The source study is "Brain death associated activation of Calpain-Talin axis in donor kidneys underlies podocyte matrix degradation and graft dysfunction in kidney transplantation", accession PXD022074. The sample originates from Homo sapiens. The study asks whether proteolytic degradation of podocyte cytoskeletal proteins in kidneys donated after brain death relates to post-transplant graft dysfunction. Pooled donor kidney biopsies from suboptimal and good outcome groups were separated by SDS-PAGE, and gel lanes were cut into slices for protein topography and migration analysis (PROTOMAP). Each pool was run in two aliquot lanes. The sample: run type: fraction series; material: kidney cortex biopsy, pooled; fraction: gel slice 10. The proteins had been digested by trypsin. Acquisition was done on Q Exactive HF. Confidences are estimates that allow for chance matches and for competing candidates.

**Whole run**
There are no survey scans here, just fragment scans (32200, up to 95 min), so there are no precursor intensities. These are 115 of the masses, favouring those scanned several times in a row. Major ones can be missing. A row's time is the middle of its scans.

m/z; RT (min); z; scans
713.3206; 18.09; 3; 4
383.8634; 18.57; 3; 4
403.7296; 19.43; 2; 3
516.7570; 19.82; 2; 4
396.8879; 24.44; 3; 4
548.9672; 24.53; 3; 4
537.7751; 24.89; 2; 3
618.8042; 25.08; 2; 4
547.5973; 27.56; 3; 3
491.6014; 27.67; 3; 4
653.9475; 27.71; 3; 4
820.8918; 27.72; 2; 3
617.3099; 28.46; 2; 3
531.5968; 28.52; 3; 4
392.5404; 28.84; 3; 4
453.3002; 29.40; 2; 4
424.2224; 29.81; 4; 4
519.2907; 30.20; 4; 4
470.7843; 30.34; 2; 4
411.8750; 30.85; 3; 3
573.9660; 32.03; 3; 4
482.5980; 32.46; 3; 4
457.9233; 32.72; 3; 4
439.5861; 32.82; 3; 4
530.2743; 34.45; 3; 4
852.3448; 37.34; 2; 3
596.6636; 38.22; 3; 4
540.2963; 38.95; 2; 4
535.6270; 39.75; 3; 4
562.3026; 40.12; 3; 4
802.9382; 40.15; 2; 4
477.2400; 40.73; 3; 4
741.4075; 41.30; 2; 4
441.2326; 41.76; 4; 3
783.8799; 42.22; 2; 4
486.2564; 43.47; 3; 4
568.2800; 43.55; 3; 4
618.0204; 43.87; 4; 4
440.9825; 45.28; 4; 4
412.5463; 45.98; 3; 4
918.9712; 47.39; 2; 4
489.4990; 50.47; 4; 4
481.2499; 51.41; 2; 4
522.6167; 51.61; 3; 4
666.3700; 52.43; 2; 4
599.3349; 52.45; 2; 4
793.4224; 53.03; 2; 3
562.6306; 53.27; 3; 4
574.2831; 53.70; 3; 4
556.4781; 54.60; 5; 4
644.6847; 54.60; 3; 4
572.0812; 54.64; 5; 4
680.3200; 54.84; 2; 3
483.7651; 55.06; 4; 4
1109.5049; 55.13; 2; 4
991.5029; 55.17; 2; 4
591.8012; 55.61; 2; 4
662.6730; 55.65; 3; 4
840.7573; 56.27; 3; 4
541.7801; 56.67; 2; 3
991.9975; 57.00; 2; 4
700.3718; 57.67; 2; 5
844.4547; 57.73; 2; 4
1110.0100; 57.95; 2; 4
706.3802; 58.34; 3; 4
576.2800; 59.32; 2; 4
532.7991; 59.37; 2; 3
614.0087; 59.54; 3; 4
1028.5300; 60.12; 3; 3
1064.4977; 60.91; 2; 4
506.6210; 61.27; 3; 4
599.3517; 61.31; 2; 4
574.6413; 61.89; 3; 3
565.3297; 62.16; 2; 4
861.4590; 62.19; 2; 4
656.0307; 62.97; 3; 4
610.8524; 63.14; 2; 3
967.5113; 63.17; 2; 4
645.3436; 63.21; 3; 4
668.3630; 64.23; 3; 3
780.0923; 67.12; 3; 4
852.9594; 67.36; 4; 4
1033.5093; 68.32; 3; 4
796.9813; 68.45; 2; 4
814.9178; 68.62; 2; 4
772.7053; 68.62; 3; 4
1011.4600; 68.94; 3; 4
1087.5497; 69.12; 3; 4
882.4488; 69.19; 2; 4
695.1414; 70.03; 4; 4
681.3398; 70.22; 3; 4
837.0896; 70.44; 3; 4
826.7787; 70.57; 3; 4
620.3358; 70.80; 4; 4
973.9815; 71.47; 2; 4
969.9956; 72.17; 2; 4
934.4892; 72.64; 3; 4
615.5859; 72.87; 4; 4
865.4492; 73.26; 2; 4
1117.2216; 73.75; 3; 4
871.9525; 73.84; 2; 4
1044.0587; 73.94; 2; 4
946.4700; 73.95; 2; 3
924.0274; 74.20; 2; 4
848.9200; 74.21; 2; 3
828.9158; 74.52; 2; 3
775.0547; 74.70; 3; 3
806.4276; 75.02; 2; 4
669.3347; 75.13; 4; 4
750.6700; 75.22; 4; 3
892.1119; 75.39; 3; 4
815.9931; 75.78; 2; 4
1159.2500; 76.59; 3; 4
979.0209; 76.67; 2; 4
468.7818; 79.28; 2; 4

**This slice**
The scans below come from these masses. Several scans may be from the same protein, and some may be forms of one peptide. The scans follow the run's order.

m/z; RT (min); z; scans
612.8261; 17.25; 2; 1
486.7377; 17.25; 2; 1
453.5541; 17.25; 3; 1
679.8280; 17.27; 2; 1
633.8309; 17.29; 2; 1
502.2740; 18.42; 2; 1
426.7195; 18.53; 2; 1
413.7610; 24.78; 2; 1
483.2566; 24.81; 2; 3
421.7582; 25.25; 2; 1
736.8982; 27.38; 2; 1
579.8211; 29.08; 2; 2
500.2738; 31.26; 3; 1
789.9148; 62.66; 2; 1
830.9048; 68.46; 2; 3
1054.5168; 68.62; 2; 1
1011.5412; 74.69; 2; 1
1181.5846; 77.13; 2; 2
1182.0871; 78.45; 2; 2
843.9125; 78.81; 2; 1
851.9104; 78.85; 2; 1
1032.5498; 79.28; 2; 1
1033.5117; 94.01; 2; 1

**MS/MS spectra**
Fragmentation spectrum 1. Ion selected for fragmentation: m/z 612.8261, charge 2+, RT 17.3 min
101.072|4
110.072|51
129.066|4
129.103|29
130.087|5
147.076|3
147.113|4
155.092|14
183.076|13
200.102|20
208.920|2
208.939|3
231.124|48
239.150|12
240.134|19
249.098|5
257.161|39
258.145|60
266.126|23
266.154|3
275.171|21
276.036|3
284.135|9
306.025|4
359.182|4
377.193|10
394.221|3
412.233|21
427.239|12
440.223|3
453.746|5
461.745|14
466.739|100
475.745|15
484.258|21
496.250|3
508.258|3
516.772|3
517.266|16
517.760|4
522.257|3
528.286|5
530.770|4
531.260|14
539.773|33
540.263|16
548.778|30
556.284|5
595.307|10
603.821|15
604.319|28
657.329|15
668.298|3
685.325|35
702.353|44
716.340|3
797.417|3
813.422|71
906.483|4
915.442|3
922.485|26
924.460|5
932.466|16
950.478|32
Ions assigned: 147.113 y1+ +K; 275.171 y2+ +Q; 412.233 y3+ +H; 200.102 b2+ +AQ; 427.239 b4+ +AR; 556.284 b5+ +E; 685.325 b6+ +E; 813.422 b7+ +K; 950.478 b8+ +H; 475.745 b8++; 539.773 b9++ +Q; 129.103 y1-H2O+; 130.087 y1-NH3+; 257.161 y2-H2O+; 258.145 y2-NH3+; 394.221 y3-H2O+; 183.076 b2-NH3+; 668.298 b6-NH3+; 932.466 b8-H2O+; 466.739 b8-H2O++; 530.770 b9-H2O++; 531.260 b9-NH3++; 528.286 a5+; 657.329 a6+; 922.485 a8+; 603.821 prec-H2O++; 604.319 prec-NH3++; 266.126 int HQ; 101.072 imm Q; 110.072 imm H
Best candidate: AQAREEKHQK (prob. 0.99)
Source protein: Moesin (MSN, P26038) (or a close relative)

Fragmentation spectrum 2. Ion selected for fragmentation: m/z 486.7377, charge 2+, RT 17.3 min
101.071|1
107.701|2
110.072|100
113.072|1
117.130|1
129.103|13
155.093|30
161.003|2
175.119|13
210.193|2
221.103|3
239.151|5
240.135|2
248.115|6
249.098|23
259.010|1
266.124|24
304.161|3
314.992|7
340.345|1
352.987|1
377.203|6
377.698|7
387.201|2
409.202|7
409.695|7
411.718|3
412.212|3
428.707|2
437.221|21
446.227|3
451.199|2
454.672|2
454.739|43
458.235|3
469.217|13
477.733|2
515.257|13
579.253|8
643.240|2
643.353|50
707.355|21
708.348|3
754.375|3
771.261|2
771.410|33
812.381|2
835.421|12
Ions assigned: 175.119 y1+ +R; 304.161 y2+ +E; 451.199 y3+ +M(ox); 579.253 y4+ +Q; 707.355 y5+ +K; 835.421 y6+ +Q; 266.124 b2+ +HQ; 387.201 y3-CH4SO+; 515.257 y4-CH4SO+; 643.353 y5-CH4SO+; 771.410 y6-CH4SO+; 409.202 y6-H2O++; 409.695 y6-NH3++; 248.115 b2-H2O+; 249.098 b2-NH3+; 454.739 prec-CH4SO++; 477.733 prec-H2O++; 101.071 imm Q; 110.072 imm H
Best candidate: HQKQM(ox)ER (prob. 0.99)
Source protein: Moesin (MSN, P26038)

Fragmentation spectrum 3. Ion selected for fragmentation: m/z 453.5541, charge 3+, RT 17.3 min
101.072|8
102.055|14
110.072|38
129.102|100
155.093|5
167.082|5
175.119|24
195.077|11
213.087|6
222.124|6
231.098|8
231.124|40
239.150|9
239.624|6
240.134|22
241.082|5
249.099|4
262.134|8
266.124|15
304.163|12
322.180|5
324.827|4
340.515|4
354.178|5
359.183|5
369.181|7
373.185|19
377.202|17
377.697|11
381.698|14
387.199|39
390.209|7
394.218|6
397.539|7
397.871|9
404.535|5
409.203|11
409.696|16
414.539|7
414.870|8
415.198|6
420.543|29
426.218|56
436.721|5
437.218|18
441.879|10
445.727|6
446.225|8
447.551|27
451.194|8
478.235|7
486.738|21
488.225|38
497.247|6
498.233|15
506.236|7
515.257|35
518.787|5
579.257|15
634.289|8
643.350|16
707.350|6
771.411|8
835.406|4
Compared with scan 2, the neutral mass is about 386.18 Da heavier. The peaks in common include that scan's y1+, y2+, y3+, y4+, y5+ and y6+.
Ions assigned: 175.119 y1+ +R; 304.163 y2+ +E; 451.194 y3+ +M(ox); 579.257 y4+ +Q; 707.350 y5+ +K; 354.178 y5++; 835.406 y6+ +Q; 486.738 y7++ +H; 324.827 y7+++; 387.199 y3-CH4SO+; 515.257 y4-CH4SO+; 643.350 y5-CH4SO+; 322.180 y5-CH4SO++; 771.411 y6-CH4SO+; 409.203 y6-H2O++; 409.696 y6-NH3++; 241.082 b2-H2O+; 369.181 b3-H2O+; 506.236 b4-H2O+; 634.289 b5-H2O+; 381.698 b6-H2O++; 445.727 b7-H2O++; 446.225 b7-NH3++; 102.055 a1+; 231.098 a2+; 447.551 prec-H2O+++; 394.218 int KHQ; 101.072 imm Q; 110.072 imm H
Best candidate: EEKHQKQM(ox)ER (prob. 0.99)
Source protein: Moesin (MSN, P26038)

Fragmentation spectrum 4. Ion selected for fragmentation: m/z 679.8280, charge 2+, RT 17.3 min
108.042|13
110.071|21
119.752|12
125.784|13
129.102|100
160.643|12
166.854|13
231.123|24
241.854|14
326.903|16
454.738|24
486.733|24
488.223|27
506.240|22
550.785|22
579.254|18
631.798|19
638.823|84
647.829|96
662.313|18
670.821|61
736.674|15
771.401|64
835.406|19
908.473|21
The same neutral mass as scan 3, in a different charge state and at about the same time. Recurring here: scan 3's y4+, y6+ and y7++.
Ions assigned: 579.254 y4+; 835.406 y6+ +QK; 486.733 y7++ +H; 550.785 y8++ +K; 908.473 b7+; 454.738 b7++; 506.240 b4-H2O+; 647.829 prec-CH4SO++; 670.821 prec-H2O++; 110.071 imm H
Best candidate: EEKHQKQM(ox)ER (prob. 0.99)
Source protein: Moesin (MSN, P26038)

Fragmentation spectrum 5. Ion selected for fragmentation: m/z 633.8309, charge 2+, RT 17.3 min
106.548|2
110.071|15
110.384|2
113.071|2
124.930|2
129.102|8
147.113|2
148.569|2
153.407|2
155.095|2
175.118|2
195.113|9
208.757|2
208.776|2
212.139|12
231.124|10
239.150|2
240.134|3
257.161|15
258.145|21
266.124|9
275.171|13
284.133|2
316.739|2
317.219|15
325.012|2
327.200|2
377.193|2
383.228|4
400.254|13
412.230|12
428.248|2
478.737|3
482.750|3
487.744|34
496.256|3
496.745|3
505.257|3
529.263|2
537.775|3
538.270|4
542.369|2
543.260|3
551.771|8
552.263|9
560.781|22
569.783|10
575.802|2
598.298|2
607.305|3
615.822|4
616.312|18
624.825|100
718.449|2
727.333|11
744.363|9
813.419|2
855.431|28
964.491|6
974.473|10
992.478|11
Compared with scan 1, this peptide measures about 42.01 Da heavier. The peaks in common include that scan's y1+, y2+ and y3+. Shifted by that mass, divided by the ion's charge: scan 1's b5+ to 598.298, b6+ to 727.333, b7+ to 855.431, b8+ to 992.478, b8++ to 496.745.
Ions assigned: 147.113 y1+ +K; 275.171 y2+ +Q; 412.230 y3+ +H; 598.298 b5+; 727.333 b6+ +E; 855.431 b7+ +K; 992.478 b8+ +H; 496.745 b8++; 560.781 b9++ +Q; 129.102 y1-H2O+; 257.161 y2-H2O+; 258.145 y2-NH3+; 974.473 b8-H2O+; 487.744 b8-H2O++; 551.771 b9-H2O++; 552.263 b9-NH3++; 964.491 a8+; 624.825 prec-H2O++; 266.124 int HQ; 110.071 imm H
Best candidate: (ac)-AQAREEKHQK (prob. 0.90)
Source protein: Moesin (MSN, P26038) (or a close relative)

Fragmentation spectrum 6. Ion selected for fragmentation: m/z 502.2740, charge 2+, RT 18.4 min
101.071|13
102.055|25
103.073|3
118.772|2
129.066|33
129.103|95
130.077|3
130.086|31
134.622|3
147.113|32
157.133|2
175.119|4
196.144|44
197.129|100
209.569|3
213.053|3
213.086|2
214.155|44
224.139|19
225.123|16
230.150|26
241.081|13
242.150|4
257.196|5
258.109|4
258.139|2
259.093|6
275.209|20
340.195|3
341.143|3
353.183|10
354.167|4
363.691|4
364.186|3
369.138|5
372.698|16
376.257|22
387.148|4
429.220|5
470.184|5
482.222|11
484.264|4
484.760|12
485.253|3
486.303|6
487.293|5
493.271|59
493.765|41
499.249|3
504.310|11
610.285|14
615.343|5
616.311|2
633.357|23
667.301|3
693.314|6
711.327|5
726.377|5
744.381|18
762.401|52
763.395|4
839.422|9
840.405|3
Ions assigned: 147.113 y1+ +K; 275.209 y2+ +K; 376.257 y3+ +T; 504.310 y4+ +Q; 633.357 y5+ +E; 762.401 y6+ +E; 242.150 b2+ +QI; 429.220 b7++; 129.103 y1-H2O+; 130.086 y1-NH3+; 257.196 y2-H2O+; 486.303 y4-H2O+; 487.293 y4-NH3+; 615.343 y5-H2O+; 744.381 y6-H2O+; 372.698 y6-H2O++; 224.139 b2-H2O+; 225.123 b2-NH3+; 353.183 b3-H2O+; 354.167 b3-NH3+; 482.222 b4-H2O+; 610.285 b5-H2O+; 711.327 b6-H2O+; 839.422 b7-H2O+; 840.405 b7-NH3+; 101.071 a1+; 214.155 a2+; 493.271 prec-H2O++; 493.765 prec-NH3++; 230.150 int TK; 241.081 int EE-H2O; 258.109 int EQ; 259.093 int EE; 369.138 int EEQ-H2O; 387.148 int EEQ; 102.055 imm E
Best candidate: QIEEQTKK (prob. 0.99)
Source protein: Moesin (MSN, P26038)

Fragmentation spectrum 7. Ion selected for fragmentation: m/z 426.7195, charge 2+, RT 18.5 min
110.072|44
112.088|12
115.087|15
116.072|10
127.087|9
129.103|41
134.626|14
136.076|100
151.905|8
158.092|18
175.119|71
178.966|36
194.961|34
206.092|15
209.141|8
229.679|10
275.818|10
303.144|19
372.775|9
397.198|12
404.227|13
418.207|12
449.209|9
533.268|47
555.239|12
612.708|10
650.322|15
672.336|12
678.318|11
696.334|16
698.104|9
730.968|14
Ions assigned: 175.119 y1+ +R; 404.227 y4+ +ASA; 533.268 y5+ +E; 449.209 b3+ +YRE; 678.318 b6+ +ASA; 158.092 y1-NH3+; 672.336 y6-NH3+; 303.144 b2-NH3+; 650.322 a6+; 418.207 prec-NH3++; 112.088 imm R-NH3; 136.076 imm Y
Best candidate: YREASAR (prob. 0.85) / anything else (prob. 0.15)
Source protein: Acyl-coenzyme A thioesterase 11 (ACOT11, Q8WXI4)

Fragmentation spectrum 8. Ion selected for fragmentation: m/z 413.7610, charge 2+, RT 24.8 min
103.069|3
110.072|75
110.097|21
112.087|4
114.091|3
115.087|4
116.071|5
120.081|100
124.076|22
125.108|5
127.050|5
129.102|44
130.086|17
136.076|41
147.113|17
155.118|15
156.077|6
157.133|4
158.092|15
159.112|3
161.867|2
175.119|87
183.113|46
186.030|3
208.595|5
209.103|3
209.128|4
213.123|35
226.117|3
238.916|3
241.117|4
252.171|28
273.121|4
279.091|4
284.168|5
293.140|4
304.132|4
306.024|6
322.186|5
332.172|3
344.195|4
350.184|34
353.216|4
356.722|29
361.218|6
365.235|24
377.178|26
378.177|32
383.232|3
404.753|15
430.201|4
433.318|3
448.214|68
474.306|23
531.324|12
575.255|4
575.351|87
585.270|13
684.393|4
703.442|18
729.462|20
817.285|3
Ions assigned: 175.119 y1+ +R; 361.218 y3+ +SV; 474.306 y4+ +I; 575.351 y5+ +T; 703.442 y6+ +K; 124.076 b1+ +(+26)-P; 252.171 b2+ +K; 353.216 b3+ +T; 158.092 y1-NH3+; 344.195 y3-NH3+; 404.753 prec-H2O++; 112.087 imm R-NH3
Best candidate: (+26)-PKTISVR (prob. 0.80) / anything else (prob. 0.20)
Source protein: Moesin (MSN, P26038), if the peptide is right

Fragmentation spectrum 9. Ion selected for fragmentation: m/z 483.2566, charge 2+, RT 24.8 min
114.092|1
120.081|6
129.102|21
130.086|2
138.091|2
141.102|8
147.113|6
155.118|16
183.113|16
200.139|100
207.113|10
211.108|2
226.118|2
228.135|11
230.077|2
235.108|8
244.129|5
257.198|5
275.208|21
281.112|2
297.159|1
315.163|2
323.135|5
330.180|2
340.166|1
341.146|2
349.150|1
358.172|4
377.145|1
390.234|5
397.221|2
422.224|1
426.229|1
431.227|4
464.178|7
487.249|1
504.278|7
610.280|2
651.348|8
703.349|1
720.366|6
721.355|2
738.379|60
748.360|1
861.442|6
Ions assigned: 147.113 y1+ +K; 275.208 y2+ +K; 390.234 y3+ +D; 504.278 y4+ +N; 651.348 y5+ +F; 738.379 y6+ +S; 426.229 y7++ +I; 228.135 b2+ +NI; 315.163 b3+ +S; 129.102 y1-H2O+; 130.086 y1-NH3+; 257.198 y2-H2O+; 487.249 y4-NH3+; 244.129 y4-NH3++; 720.366 y6-H2O+; 721.355 y6-NH3+; 211.108 b2-NH3+; 297.159 b3-H2O+; 200.139 a2+; 207.113 int SF-CO; 230.077 int ND; 235.108 int SF; 349.150 int SFN; 358.172 int NDK; 377.145 int FND; 464.178 int SFND; 120.081 imm F
Best candidate: NISFNDKK (prob. 0.99)
Source protein: Moesin (MSN, P26038) (or a close relative)

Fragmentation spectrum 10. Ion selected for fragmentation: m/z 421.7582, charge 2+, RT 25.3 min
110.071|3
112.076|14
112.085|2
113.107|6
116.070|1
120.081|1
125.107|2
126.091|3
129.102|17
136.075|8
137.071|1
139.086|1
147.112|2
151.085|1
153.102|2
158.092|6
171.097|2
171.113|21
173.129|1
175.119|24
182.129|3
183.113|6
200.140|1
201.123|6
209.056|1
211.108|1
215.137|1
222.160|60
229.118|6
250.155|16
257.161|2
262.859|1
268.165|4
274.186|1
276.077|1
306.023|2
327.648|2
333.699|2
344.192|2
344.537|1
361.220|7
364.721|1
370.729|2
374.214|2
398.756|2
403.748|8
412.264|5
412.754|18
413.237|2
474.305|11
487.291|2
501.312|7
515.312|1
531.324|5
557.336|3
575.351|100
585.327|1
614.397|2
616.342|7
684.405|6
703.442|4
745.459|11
Ions assigned: 175.119 y1+ +R; 274.186 y2+ +V; 361.220 y3+ +S; 474.305 y4+ +I; 575.351 y5+ +T; 703.442 y6+ +K; 268.165 b2+ +(ac)-PK; 158.092 y1-NH3+; 257.161 y2-NH3+; 344.192 y3-NH3+; 557.336 y5-H2O+; 250.155 b2-H2O+; 112.076 a1+; 412.754 prec-H2O++; 173.129 int IS-CO; 183.113 int IS-H2O; 201.123 int IS; 215.137 int TI
Best candidate: (ac)-PKTISVR (prob. 0.99)
Source protein: Moesin (MSN, P26038)

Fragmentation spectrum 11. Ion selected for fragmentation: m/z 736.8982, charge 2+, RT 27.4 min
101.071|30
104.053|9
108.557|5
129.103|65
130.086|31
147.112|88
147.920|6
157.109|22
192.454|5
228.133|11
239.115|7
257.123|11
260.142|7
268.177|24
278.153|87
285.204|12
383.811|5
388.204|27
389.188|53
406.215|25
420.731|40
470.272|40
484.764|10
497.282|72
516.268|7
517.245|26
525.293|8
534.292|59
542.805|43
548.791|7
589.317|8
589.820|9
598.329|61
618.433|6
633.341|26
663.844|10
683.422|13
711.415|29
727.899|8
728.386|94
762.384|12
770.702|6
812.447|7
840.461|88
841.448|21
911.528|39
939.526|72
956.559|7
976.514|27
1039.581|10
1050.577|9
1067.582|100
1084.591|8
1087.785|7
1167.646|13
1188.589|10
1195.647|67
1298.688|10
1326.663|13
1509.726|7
Ions assigned: 147.112 y1+ +K; 278.153 y2+ +M; 406.215 y3+ +Q; 633.341 y5+ +VQ; 762.384 y6+ +E; 976.514 y8+ +TI; 1188.589 y10+ +PD; 285.204 b2+ +RK; 497.282 b4+ +PD; 598.329 b5+ +T; 711.415 b6+ +I; 840.461 b7+ +E; 420.731 b7++; 939.526 b8+ +V; 470.272 b8++; 1067.582 b9+ +Q; 534.292 b9++; 1195.647 b10+ +Q; 1326.663 b11+ +M; 663.844 b11++; 129.103 y1-H2O+; 130.086 y1-NH3+; 260.142 y2-H2O+; 388.204 y3-H2O+; 389.188 y3-NH3+; 517.245 y4-NH3+; 1298.688 y11-H2O+; 268.177 b2-NH3+; 525.293 b9-H2O++; 589.317 b10-H2O++; 589.820 b10-NH3++; 683.422 a6+; 911.528 a8+; 1167.646 a10+; 727.899 prec-H2O++; 728.386 prec-NH3++; 228.133 int VQ; 257.123 int QQ; 101.071 imm Q; 104.053 imm M
Best candidate: RKPDTIEVQQMK (prob. 0.99)
Source protein: Moesin (MSN, P26038) (or a close relative)

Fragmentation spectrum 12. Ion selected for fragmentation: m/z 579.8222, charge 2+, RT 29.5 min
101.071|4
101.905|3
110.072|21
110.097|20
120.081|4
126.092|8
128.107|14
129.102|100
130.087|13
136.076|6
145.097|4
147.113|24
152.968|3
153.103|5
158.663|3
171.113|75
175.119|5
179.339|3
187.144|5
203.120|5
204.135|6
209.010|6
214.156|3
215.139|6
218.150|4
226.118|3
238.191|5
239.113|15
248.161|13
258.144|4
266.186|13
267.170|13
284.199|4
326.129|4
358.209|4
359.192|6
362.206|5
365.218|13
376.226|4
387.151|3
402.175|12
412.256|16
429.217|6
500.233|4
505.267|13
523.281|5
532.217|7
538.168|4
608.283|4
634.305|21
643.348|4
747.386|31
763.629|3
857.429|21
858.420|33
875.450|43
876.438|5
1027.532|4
Ions assigned: 147.113 y1+ +K; 248.161 y2+ +T; 505.267 y4+ +EQ; 634.305 y5+ +E; 747.386 y6+ +I; 875.450 y7+ +Q; 284.199 b2+ +(ac)-LK; 412.256 b3+ +Q; 129.102 y1-H2O+; 130.087 y1-NH3+; 358.209 y3-H2O+; 359.192 y3-NH3+; 857.429 y7-H2O+; 858.420 y7-NH3+; 429.217 y7-H2O++; 266.186 b2-H2O+; 267.170 b2-NH3+; 128.107 a1+; 387.151 int EEQ; 500.233 int QIEE; 101.071 imm Q
Best candidate: (ac)-LKQIEEQTK (prob. 0.50) / LK(ac)QIEEQTK (prob. 0.40)
Localization is not certain.
Source protein: Moesin (MSN, P26038)

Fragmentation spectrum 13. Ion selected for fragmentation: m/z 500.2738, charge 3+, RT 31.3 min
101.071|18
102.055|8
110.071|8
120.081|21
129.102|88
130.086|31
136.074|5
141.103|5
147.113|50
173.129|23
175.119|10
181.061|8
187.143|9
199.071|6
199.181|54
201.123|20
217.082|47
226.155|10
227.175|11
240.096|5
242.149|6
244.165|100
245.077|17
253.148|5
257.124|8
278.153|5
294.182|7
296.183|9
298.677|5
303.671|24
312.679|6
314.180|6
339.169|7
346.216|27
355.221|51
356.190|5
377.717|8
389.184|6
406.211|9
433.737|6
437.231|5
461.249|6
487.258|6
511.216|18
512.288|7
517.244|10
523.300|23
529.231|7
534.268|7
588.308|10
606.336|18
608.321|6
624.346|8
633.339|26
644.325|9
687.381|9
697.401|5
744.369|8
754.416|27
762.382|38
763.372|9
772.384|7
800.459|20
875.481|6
Against scan 11, the neutral mass is about 26.02 Da heavier. Recurring here: that scan's y1+, y2+, y3+, y5+ and y6+. Shifted by that mass, divided by the ion's charge: that scan's b4+ to 523.300, b5+ to 624.346, b7++ to 433.737.
Ions assigned: 147.113 y1+ +K; 278.153 y2+ +M; 406.211 y3+ +Q; 534.268 y4+ +Q; 633.339 y5+ +V; 762.382 y6+ +E; 523.300 b4+; 624.346 b5+ +T; 312.679 b5++; 433.737 b7++ +IE; 129.102 y1-H2O+; 130.086 y1-NH3+; 389.184 y3-NH3+; 517.244 y4-NH3+; 744.369 y6-H2O+; 253.148 b4-H2O++; 606.336 b5-H2O+; 303.671 b5-H2O++; 356.190 int VQQ; 101.071 imm Q; 102.055 imm E
Best candidate: (+26)-RKPDTIEVQQMK (prob. 0.70) / anything else (prob. 0.30)
Source protein: Moesin (MSN, P26038) (or a close relative), if the peptide is right

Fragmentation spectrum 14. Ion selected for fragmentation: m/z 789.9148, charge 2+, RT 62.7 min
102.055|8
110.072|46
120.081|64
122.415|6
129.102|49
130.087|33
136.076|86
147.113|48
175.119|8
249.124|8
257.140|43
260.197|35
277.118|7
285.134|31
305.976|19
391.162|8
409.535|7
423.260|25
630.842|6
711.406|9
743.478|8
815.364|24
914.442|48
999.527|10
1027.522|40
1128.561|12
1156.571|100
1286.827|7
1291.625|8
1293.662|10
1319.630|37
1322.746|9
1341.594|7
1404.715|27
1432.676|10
Ions assigned: 147.113 y1+ +K; 260.197 y2+ +L; 423.260 y3+ +Y; 815.364 b7+; 914.442 b8+ +V; 1027.522 b9+ +L; 1156.571 b10+ +E; 1319.630 b11+ +Y; 129.102 y1-H2O+; 130.087 y1-NH3+; 999.527 a9+; 102.055 imm E; 136.076 imm Y
Best candidate: (ac)-GMLREDAVLEYLK (prob. 0.70) / anything else (prob. 0.30)
Source protein: Moesin (MSN, P26038), if the peptide is right

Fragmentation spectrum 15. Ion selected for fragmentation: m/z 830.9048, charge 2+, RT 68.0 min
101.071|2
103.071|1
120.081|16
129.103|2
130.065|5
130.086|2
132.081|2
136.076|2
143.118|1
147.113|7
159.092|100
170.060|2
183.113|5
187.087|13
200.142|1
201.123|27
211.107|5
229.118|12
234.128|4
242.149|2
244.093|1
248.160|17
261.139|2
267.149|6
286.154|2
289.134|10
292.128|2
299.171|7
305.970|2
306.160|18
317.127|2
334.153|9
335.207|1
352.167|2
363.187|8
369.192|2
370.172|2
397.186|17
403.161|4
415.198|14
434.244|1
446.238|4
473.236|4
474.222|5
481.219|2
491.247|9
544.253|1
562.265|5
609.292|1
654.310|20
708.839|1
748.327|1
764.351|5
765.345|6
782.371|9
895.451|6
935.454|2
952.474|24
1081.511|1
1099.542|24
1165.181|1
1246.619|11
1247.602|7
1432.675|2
Ions assigned: 147.113 y1+ +K; 248.160 y2+ +T; 363.187 y3+ +D; 491.247 y4+ +Q; 654.310 y5+ +Y; 782.371 y6+ +Q; 895.451 y7+ +L; 952.474 y8+ +G; 1099.542 y9+ +F; 1246.619 y10+ +F; 229.118 b2+ +EV; 415.198 b3+ +W; 562.265 b4+ +F; 129.103 y1-H2O+; 130.086 y1-NH3+; 473.236 y4-H2O+; 474.222 y4-NH3+; 764.351 y6-H2O+; 765.345 y6-NH3+; 935.454 y8-NH3+; 211.107 b2-H2O+; 397.186 b3-H2O+; 544.253 b4-H2O+; 201.123 a2+; 242.149 int LQ; 244.093 int QD; 286.154 int VW; 292.128 int QY; 299.171 int GLQ; 306.160 int WF-CO; 334.153 int WF; 352.167 int FFG; 446.238 int FGLQ; 101.071 imm Q; 120.081 imm F; 136.076 imm Y; 159.092 imm W
Best candidate: EVWFFGLQYQDTK (prob. 0.99)
Source protein: Moesin (MSN, P26038)

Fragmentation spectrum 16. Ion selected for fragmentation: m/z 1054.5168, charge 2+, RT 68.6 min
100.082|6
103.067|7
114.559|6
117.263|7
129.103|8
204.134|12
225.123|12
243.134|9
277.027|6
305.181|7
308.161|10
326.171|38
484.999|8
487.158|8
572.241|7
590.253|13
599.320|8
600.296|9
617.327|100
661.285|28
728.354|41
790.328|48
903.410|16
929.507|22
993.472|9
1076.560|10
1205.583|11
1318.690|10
Ions assigned: 204.134 y2+ +GK; 305.181 y3+ +T; 617.327 y6+ +PNT; 929.507 y9+ +AIQ; 1076.560 y10+ +F; 1318.690 y12+ +LE; 243.134 b2+ +(ac)-VT; 590.253 b5+ +TMD; 661.285 b6+ +A; 790.328 b7+ +E; 903.410 b8+ +L; 129.103 y1-H2O+; 599.320 y6-H2O+; 600.296 y6-NH3+; 728.354 y7-NH3+; 225.123 b2-H2O+; 326.171 b3-H2O+; 572.241 b5-H2O+
Best candidate: (ac)-VTTMDAELEFAIQPNTTGK (prob. 0.90)
Source protein: Moesin (MSN, P26038) (or a close relative)

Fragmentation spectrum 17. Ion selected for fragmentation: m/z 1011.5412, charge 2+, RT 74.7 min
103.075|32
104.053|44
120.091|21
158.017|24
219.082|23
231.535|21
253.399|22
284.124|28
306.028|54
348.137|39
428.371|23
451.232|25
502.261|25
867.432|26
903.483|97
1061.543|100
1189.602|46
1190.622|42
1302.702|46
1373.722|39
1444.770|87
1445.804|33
Ions assigned: 903.483 y8+; 1061.543 y10+ +SA; 1189.602 y11+ +Q; 1302.702 y12+ +I; 1373.722 y13+ +A; 1444.770 y14+ +A; 348.137 b3-H2O+; 104.053 imm M
Best candidate: FSMLVAAIQSAGLTETLNR (prob. 0.90)
Source protein: Transforming growth factor-beta-induced protein ig-h3 (TGFBI, Q15582)

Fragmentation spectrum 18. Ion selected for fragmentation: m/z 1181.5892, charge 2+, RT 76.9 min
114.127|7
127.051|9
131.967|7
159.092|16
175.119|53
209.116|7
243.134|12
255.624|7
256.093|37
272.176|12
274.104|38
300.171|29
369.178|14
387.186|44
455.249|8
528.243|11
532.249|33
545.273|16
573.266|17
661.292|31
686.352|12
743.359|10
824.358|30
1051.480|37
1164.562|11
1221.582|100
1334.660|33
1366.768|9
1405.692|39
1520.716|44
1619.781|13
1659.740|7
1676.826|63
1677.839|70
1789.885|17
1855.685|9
Ions assigned: 175.119 y1+ +R; 532.249 y4+ +QND; 661.292 y5+ +E; 824.358 y6+ +Y; 1051.480 y8+ +NI; 1164.562 y9+ +L; 1221.582 y10+ +G; 1334.660 y11+ +L; 1405.692 y12+ +A; 1520.716 y13+ +D; 1619.781 y14+ +V; 1676.826 y15+ +G; 1789.885 y16+ +L; 274.104 b3+ +GSE; 387.186 b4+ +L; 573.266 b5+ +W; 686.352 b6+ +L; 743.359 b7+ +G; 127.051 b2-H2O+; 256.093 b3-H2O+; 369.178 b4-H2O+; 545.273 a5+; 243.134 int EL; 272.176 int LW-CO; 300.171 int LW; 159.092 imm W; 1677.839 y15+ M+1
Best candidate: GSELWLGVDALGLNIYEQNDR (prob. 0.99)
Source protein: Moesin (MSN, P26038)

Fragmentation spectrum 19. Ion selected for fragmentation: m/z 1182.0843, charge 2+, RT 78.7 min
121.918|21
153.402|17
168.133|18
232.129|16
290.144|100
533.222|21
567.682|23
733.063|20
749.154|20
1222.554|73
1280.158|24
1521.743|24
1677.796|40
Ions assigned: 290.144 y2+ +DR; 533.222 y4+ +QN(deam); 1222.554 y10+; 1521.743 y13+ +DAL; 1677.796 y15+ +GV
Best candidate: GSELWLGVDALGLNIYEQN(deam)DR (prob. 0.85) / anything else (prob. 0.15)
Source protein: Moesin (MSN, P26038)

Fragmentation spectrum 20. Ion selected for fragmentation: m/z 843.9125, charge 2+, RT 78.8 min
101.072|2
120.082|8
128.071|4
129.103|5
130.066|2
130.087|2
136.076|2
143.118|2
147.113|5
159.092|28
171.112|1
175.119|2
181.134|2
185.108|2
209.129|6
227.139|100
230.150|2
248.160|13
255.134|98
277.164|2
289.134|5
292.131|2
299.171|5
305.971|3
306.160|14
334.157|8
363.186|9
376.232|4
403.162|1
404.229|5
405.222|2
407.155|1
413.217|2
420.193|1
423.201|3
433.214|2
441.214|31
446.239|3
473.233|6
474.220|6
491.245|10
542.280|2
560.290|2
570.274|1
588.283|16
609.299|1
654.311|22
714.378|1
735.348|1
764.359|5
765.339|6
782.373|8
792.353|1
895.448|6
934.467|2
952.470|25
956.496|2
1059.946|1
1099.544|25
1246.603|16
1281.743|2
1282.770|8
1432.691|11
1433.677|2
Relative to scan 15, the neutral mass is about 26.02 Da heavier. Recurring here: scan 15's y3+, y4+, y5+, y6+, y7+, y8+, y9+ and y10+. Shifted by that mass: that scan's b2+ to 255.134, b3+ to 441.214, b4+ to 588.283.
Ions assigned: 147.113 y1+ +K; 248.160 y2+ +T; 363.186 y3+ +D; 491.245 y4+ +Q; 654.311 y5+ +Y; 782.373 y6+ +Q; 895.448 y7+ +L; 952.470 y8+ +G; 1099.544 y9+ +F; 1246.603 y10+ +F; 1432.691 y11+ +W; 255.134 b2+ +(+26)-EV; 441.214 b3+ +W; 588.283 b4+ +F; 735.348 b5+ +F; 129.103 y1-H2O+; 130.087 y1-NH3+; 230.150 y2-H2O+; 473.233 y4-H2O+; 474.220 y4-NH3+; 764.359 y6-H2O+; 765.339 y6-NH3+; 934.467 y8-H2O+; 423.201 b3-H2O+; 570.274 b4-H2O+; 128.071 a1+; 227.139 a2+; 413.217 a3+; 560.290 a4+; 143.118 int GL-CO; 171.112 int GL; 292.131 int QY; 299.171 int GLQ; 306.160 int WF-CO; 334.157 int WF; 407.155 int YQD; 446.239 int FGLQ; 101.072 imm Q; 120.082 imm F; 136.076 imm Y; 159.092 imm W
Best candidate: (+26)-EVWFFGLQYQDTK (prob. 0.90)
Source protein: Moesin (MSN, P26038)

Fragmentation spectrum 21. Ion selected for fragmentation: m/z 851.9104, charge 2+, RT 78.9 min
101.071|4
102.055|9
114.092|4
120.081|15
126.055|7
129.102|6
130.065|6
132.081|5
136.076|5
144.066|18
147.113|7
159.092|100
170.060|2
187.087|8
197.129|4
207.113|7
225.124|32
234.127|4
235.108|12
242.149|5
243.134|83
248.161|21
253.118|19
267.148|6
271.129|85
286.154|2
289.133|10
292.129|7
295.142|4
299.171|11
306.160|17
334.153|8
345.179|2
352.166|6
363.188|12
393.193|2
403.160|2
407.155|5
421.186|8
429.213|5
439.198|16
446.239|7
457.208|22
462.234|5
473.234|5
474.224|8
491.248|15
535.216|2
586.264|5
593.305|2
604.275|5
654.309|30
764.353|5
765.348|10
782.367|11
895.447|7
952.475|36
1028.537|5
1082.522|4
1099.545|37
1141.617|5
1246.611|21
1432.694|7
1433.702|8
Against scan 15, the neutral mass is about 42.01 Da heavier. Recurring here: that scan's y3+, y4+, y5+, y6+, y7+, y8+, y9+ and y10+. Moved by the same mass: that scan's b2+ to 271.129, b3+ to 457.208, b4+ to 604.275.
Ions assigned: 147.113 y1+ +K; 248.161 y2+ +T; 363.188 y3+ +D; 491.248 y4+ +Q; 654.309 y5+ +Y; 782.367 y6+ +Q; 895.447 y7+ +L; 952.475 y8+ +G; 1099.545 y9+ +F; 1246.611 y10+ +F; 1432.694 y11+ +W; 271.129 b2+ +(ac)-EV; 457.208 b3+ +W; 604.275 b4+ +F; 129.102 y1-H2O+; 345.179 y3-H2O+; 473.234 y4-H2O+; 474.224 y4-NH3+; 764.353 y6-H2O+; 765.348 y6-NH3+; 1082.522 y9-NH3+; 253.118 b2-H2O+; 439.198 b3-H2O+; 586.264 b4-H2O+; 144.066 a1+; 243.134 a2+; 429.213 a3+; 242.149 int LQ; 267.148 int FF-CO; 286.154 int VW; 292.129 int QY; 295.142 int FF; 299.171 int GLQ; 306.160 int WF-CO; 334.153 int WF; 352.166 int FFG; 407.155 int YQD; 446.239 int FGLQ; 462.234 int GLQY; 535.216 int QYQD; 101.071 imm Q; 102.055 imm E; 120.081 imm F; 136.076 imm Y; 159.092 imm W; 1433.702 y11+ M+1
Best candidate: (ac)-EVWFFGLQYQDTK (prob. 0.65) / anything else (prob. 0.35)
Source protein: Moesin (MSN, P26038), if the peptide is right

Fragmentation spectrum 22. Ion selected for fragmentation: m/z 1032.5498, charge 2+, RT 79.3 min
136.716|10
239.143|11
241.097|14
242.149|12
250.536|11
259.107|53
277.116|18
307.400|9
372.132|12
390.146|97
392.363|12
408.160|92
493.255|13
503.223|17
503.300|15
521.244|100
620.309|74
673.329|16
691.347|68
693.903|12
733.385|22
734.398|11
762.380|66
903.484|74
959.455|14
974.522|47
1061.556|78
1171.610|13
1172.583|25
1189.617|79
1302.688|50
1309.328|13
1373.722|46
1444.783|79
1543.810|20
Against scan 17, the neutral mass is about 42.02 Da heavier. Shared peaks include scan 17's y8+, y10+, y11+, y12+, y13+ and y14+.
Ions assigned: 503.300 y4+; 733.385 y6+ +TE; 903.484 y8+ +GL; 974.522 y9+ +A; 1061.556 y10+ +S; 1189.617 y11+ +Q; 1302.688 y12+ +I; 1373.722 y13+ +A; 1444.783 y14+ +A; 277.116 b2+ +(ac)-FS; 408.160 b3+ +M; 521.244 b4+ +L; 620.309 b5+ +V; 691.347 b6+ +A; 762.380 b7+ +A; 1171.610 y11-H2O+; 1172.583 y11-NH3+; 259.107 b2-H2O+; 390.146 b3-H2O+; 503.223 b4-H2O+; 673.329 b6-H2O+; 1543.810 b15-H2O+; 242.149 int IQ
Best candidate: (ac)-FSMLVAAIQSAGLTETLNR (prob. 0.90)
Source protein: Transforming growth factor-beta-induced protein ig-h3 (TGFBI, Q15582)

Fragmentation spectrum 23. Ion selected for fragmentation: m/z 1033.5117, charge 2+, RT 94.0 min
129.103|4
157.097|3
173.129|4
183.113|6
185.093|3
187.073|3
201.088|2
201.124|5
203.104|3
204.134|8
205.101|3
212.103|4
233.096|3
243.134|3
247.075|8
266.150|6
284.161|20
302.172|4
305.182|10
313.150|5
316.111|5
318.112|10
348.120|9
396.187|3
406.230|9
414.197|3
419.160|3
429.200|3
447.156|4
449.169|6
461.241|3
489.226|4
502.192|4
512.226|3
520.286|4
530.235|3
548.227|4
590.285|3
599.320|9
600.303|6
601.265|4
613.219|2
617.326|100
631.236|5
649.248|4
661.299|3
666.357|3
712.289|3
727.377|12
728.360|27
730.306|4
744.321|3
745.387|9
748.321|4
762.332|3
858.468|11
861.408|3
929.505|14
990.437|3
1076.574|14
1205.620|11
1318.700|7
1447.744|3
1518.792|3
Compared with scan 16, this peptide measures about 42.01 Da lighter. Shared peaks include scan 16's y2+, y3+, y6+, y9+, y10+ and y12+. Moved by the same mass: that scan's b2+ to 201.124, b7+ to 748.321, b8+ to 861.408.
Ions assigned: 204.134 y2+ +GK; 305.182 y3+ +T; 406.230 y4+ +T; 617.326 y6+ +PN; 745.387 y7+ +Q; 858.468 y8+ +I; 929.505 y9+ +A; 1076.574 y10+ +F; 1205.620 y11+ +E; 1318.700 y12+ +L; 1447.744 y13+ +E; 1518.792 y14+ +A; 201.124 b2+ +VT; 302.172 b3+ +T; 748.321 b7+; 861.408 b8+ +L; 990.437 b9+ +E; 129.103 y1-H2O+; 599.320 y6-H2O+; 600.303 y6-NH3+; 727.377 y7-H2O+; 728.360 y7-NH3+; 183.113 b2-H2O+; 284.161 b3-H2O+; 601.265 b6-H2O+; 730.306 b7-H2O+; 173.129 a2+; 185.093 int TT-H2O; 187.073 int DA; 201.088 int AE; 203.104 int TT; 205.101 int TM-CO; 212.103 int PN; 233.096 int TM; 243.134 int EL; 247.075 int MD; 313.150 int PNT; 318.112 int MDA; 348.120 int TMD; 414.197 int PNTT; 419.160 int TMDA; 429.200 int DAEL; 447.156 int MDAE; 449.169 int TTMD; 461.241 int LEFA
Best candidate: VTTMDAELEFAIQPNTTGK (prob. 0.99)
Source protein: Moesin (MSN, P26038) (or a close relative)

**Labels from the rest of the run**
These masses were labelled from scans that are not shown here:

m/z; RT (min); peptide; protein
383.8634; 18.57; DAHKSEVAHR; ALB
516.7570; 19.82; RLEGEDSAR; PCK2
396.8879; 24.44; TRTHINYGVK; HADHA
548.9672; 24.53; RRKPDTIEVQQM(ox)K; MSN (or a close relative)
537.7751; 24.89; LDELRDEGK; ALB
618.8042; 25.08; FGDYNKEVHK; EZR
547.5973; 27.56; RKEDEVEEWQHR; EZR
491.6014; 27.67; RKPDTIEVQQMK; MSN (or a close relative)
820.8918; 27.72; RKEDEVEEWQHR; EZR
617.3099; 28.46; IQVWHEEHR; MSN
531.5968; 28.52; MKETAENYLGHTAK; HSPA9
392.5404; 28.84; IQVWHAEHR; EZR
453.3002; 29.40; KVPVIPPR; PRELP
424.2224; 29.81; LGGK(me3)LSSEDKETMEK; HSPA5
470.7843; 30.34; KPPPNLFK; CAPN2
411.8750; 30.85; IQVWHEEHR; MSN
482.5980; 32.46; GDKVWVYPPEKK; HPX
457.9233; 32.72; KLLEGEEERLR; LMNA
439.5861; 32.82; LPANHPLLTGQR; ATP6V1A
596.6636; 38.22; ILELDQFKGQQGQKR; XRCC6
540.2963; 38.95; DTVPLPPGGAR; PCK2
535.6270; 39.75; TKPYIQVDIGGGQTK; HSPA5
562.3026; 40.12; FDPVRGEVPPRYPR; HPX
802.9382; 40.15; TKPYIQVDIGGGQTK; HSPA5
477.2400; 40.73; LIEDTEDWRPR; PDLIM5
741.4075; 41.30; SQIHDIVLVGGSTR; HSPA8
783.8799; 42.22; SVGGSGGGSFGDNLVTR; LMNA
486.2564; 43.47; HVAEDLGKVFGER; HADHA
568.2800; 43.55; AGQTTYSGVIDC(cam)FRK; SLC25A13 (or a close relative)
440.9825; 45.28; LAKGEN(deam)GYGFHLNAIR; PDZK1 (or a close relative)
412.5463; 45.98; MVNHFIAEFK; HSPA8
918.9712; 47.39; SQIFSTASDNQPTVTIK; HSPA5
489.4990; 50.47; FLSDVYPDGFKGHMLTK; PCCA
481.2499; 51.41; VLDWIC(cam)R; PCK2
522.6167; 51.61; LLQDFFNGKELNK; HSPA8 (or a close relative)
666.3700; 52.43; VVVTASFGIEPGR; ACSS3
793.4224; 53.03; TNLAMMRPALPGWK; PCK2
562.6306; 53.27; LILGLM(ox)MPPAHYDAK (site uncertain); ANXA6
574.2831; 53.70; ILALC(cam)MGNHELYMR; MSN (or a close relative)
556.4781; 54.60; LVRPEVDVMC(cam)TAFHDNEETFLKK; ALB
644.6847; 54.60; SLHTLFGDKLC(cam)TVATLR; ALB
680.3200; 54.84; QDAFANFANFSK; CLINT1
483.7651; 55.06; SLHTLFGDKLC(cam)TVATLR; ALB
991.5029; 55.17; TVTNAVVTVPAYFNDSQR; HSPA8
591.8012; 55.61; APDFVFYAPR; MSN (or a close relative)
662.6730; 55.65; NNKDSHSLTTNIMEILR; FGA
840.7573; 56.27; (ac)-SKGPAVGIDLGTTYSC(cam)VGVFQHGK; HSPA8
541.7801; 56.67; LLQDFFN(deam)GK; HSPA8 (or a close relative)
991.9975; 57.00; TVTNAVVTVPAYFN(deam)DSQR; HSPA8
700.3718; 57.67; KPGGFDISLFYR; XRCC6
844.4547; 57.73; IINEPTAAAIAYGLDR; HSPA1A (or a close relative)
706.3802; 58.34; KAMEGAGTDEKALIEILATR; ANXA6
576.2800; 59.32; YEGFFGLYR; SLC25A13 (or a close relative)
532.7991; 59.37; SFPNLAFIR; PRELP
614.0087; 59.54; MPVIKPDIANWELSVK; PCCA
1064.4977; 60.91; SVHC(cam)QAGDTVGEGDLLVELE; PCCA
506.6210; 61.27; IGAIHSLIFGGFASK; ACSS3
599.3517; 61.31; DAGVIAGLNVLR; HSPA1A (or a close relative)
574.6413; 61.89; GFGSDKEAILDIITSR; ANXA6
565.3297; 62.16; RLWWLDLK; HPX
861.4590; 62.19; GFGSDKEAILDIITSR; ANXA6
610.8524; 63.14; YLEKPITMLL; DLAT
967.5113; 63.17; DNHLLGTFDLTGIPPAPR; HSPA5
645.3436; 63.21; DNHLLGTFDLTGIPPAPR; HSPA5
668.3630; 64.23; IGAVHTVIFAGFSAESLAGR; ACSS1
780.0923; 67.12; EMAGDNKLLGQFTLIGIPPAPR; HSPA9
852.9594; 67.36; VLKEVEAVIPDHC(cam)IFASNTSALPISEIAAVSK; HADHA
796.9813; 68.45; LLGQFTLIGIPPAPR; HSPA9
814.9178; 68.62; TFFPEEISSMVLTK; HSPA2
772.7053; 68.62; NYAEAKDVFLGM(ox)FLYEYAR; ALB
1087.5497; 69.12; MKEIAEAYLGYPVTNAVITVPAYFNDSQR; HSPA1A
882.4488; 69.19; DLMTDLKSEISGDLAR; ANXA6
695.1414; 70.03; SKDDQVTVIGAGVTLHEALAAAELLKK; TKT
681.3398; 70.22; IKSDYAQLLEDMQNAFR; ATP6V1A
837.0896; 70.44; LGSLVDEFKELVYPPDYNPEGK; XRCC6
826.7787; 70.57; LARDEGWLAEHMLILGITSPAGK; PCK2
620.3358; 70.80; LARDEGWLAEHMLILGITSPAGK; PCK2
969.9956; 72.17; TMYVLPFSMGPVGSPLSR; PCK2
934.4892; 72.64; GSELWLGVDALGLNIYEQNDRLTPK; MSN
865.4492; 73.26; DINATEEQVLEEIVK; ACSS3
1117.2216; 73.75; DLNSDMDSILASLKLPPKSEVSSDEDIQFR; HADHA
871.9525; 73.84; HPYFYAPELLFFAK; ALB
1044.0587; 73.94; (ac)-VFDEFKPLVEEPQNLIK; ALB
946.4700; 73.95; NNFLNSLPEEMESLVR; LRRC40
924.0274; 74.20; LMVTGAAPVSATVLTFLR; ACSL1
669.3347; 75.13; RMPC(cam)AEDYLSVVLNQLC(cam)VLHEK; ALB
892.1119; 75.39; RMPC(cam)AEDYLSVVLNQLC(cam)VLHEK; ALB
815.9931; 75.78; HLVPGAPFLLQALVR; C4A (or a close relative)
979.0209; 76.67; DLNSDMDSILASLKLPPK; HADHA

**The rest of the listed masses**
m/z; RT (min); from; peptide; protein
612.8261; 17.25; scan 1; AQAREEKHQK; MSN (or a close relative)
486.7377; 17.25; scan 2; HQKQM(ox)ER; MSN
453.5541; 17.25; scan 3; EEKHQKQM(ox)ER; MSN
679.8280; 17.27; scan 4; EEKHQKQM(ox)ER; MSN
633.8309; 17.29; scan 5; (ac)-AQAREEKHQK; MSN (or a close relative)
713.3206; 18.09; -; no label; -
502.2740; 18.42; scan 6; QIEEQTKK; MSN
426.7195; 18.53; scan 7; YREASAR; ACOT11
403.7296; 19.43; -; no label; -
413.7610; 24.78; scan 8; (+26)-PKTISVR (uncertain); MSN, if the peptide is right
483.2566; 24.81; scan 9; NISFNDKK; MSN (or a close relative)
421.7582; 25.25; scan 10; (ac)-PKTISVR; MSN
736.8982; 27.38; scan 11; RKPDTIEVQQMK; MSN (or a close relative)
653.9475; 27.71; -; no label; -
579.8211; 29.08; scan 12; (ac)-LKQIEEQTK (site uncertain); MSN
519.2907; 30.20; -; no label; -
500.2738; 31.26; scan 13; (+26)-RKPDTIEVQQMK (uncertain); MSN (or a close relative), if the peptide is right
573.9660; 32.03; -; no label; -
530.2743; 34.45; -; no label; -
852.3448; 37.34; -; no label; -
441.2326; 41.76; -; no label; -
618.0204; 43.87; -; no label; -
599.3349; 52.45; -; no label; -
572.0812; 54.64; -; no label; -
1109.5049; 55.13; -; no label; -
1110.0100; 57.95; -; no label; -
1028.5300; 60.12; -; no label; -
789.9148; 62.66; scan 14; (ac)-GMLREDAVLEYLK (uncertain); MSN, if the peptide is right
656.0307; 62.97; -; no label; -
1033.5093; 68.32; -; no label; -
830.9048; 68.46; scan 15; EVWFFGLQYQDTK; MSN
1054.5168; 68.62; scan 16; (ac)-VTTMDAELEFAIQPNTTGK; MSN (or a close relative)
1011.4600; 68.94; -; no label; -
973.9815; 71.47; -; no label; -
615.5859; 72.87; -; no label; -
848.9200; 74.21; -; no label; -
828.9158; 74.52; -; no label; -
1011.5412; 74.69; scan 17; FSMLVAAIQSAGLTETLNR; TGFBI
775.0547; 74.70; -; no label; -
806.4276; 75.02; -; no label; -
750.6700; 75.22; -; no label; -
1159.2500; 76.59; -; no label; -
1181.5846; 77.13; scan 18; GSELWLGVDALGLNIYEQNDR; MSN
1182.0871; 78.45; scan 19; GSELWLGVDALGLNIYEQN(deam)DR; MSN
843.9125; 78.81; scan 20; (+26)-EVWFFGLQYQDTK; MSN
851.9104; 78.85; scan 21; (ac)-EVWFFGLQYQDTK (uncertain); MSN, if the peptide is right
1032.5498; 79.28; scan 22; (ac)-FSMLVAAIQSAGLTETLNR; TGFBI
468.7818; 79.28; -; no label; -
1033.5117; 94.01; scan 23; VTTMDAELEFAIQPNTTGK; MSN (or a close relative)

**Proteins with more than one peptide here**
- Scans 1, 2, 3, 4, 5, 6, 9, 10, 11, 12, 15, 16, 18, 19, 20 and 23: 11 peptides of Moesin (MSN, P26038). These scans cover residues 2-27, 41-53, 213-233, 247-254, 295-320 and 351-360 of its 577 residues. 4 of the peptides could also come from a close relative. Scans 8, 13, 14 and 21 may belong here too.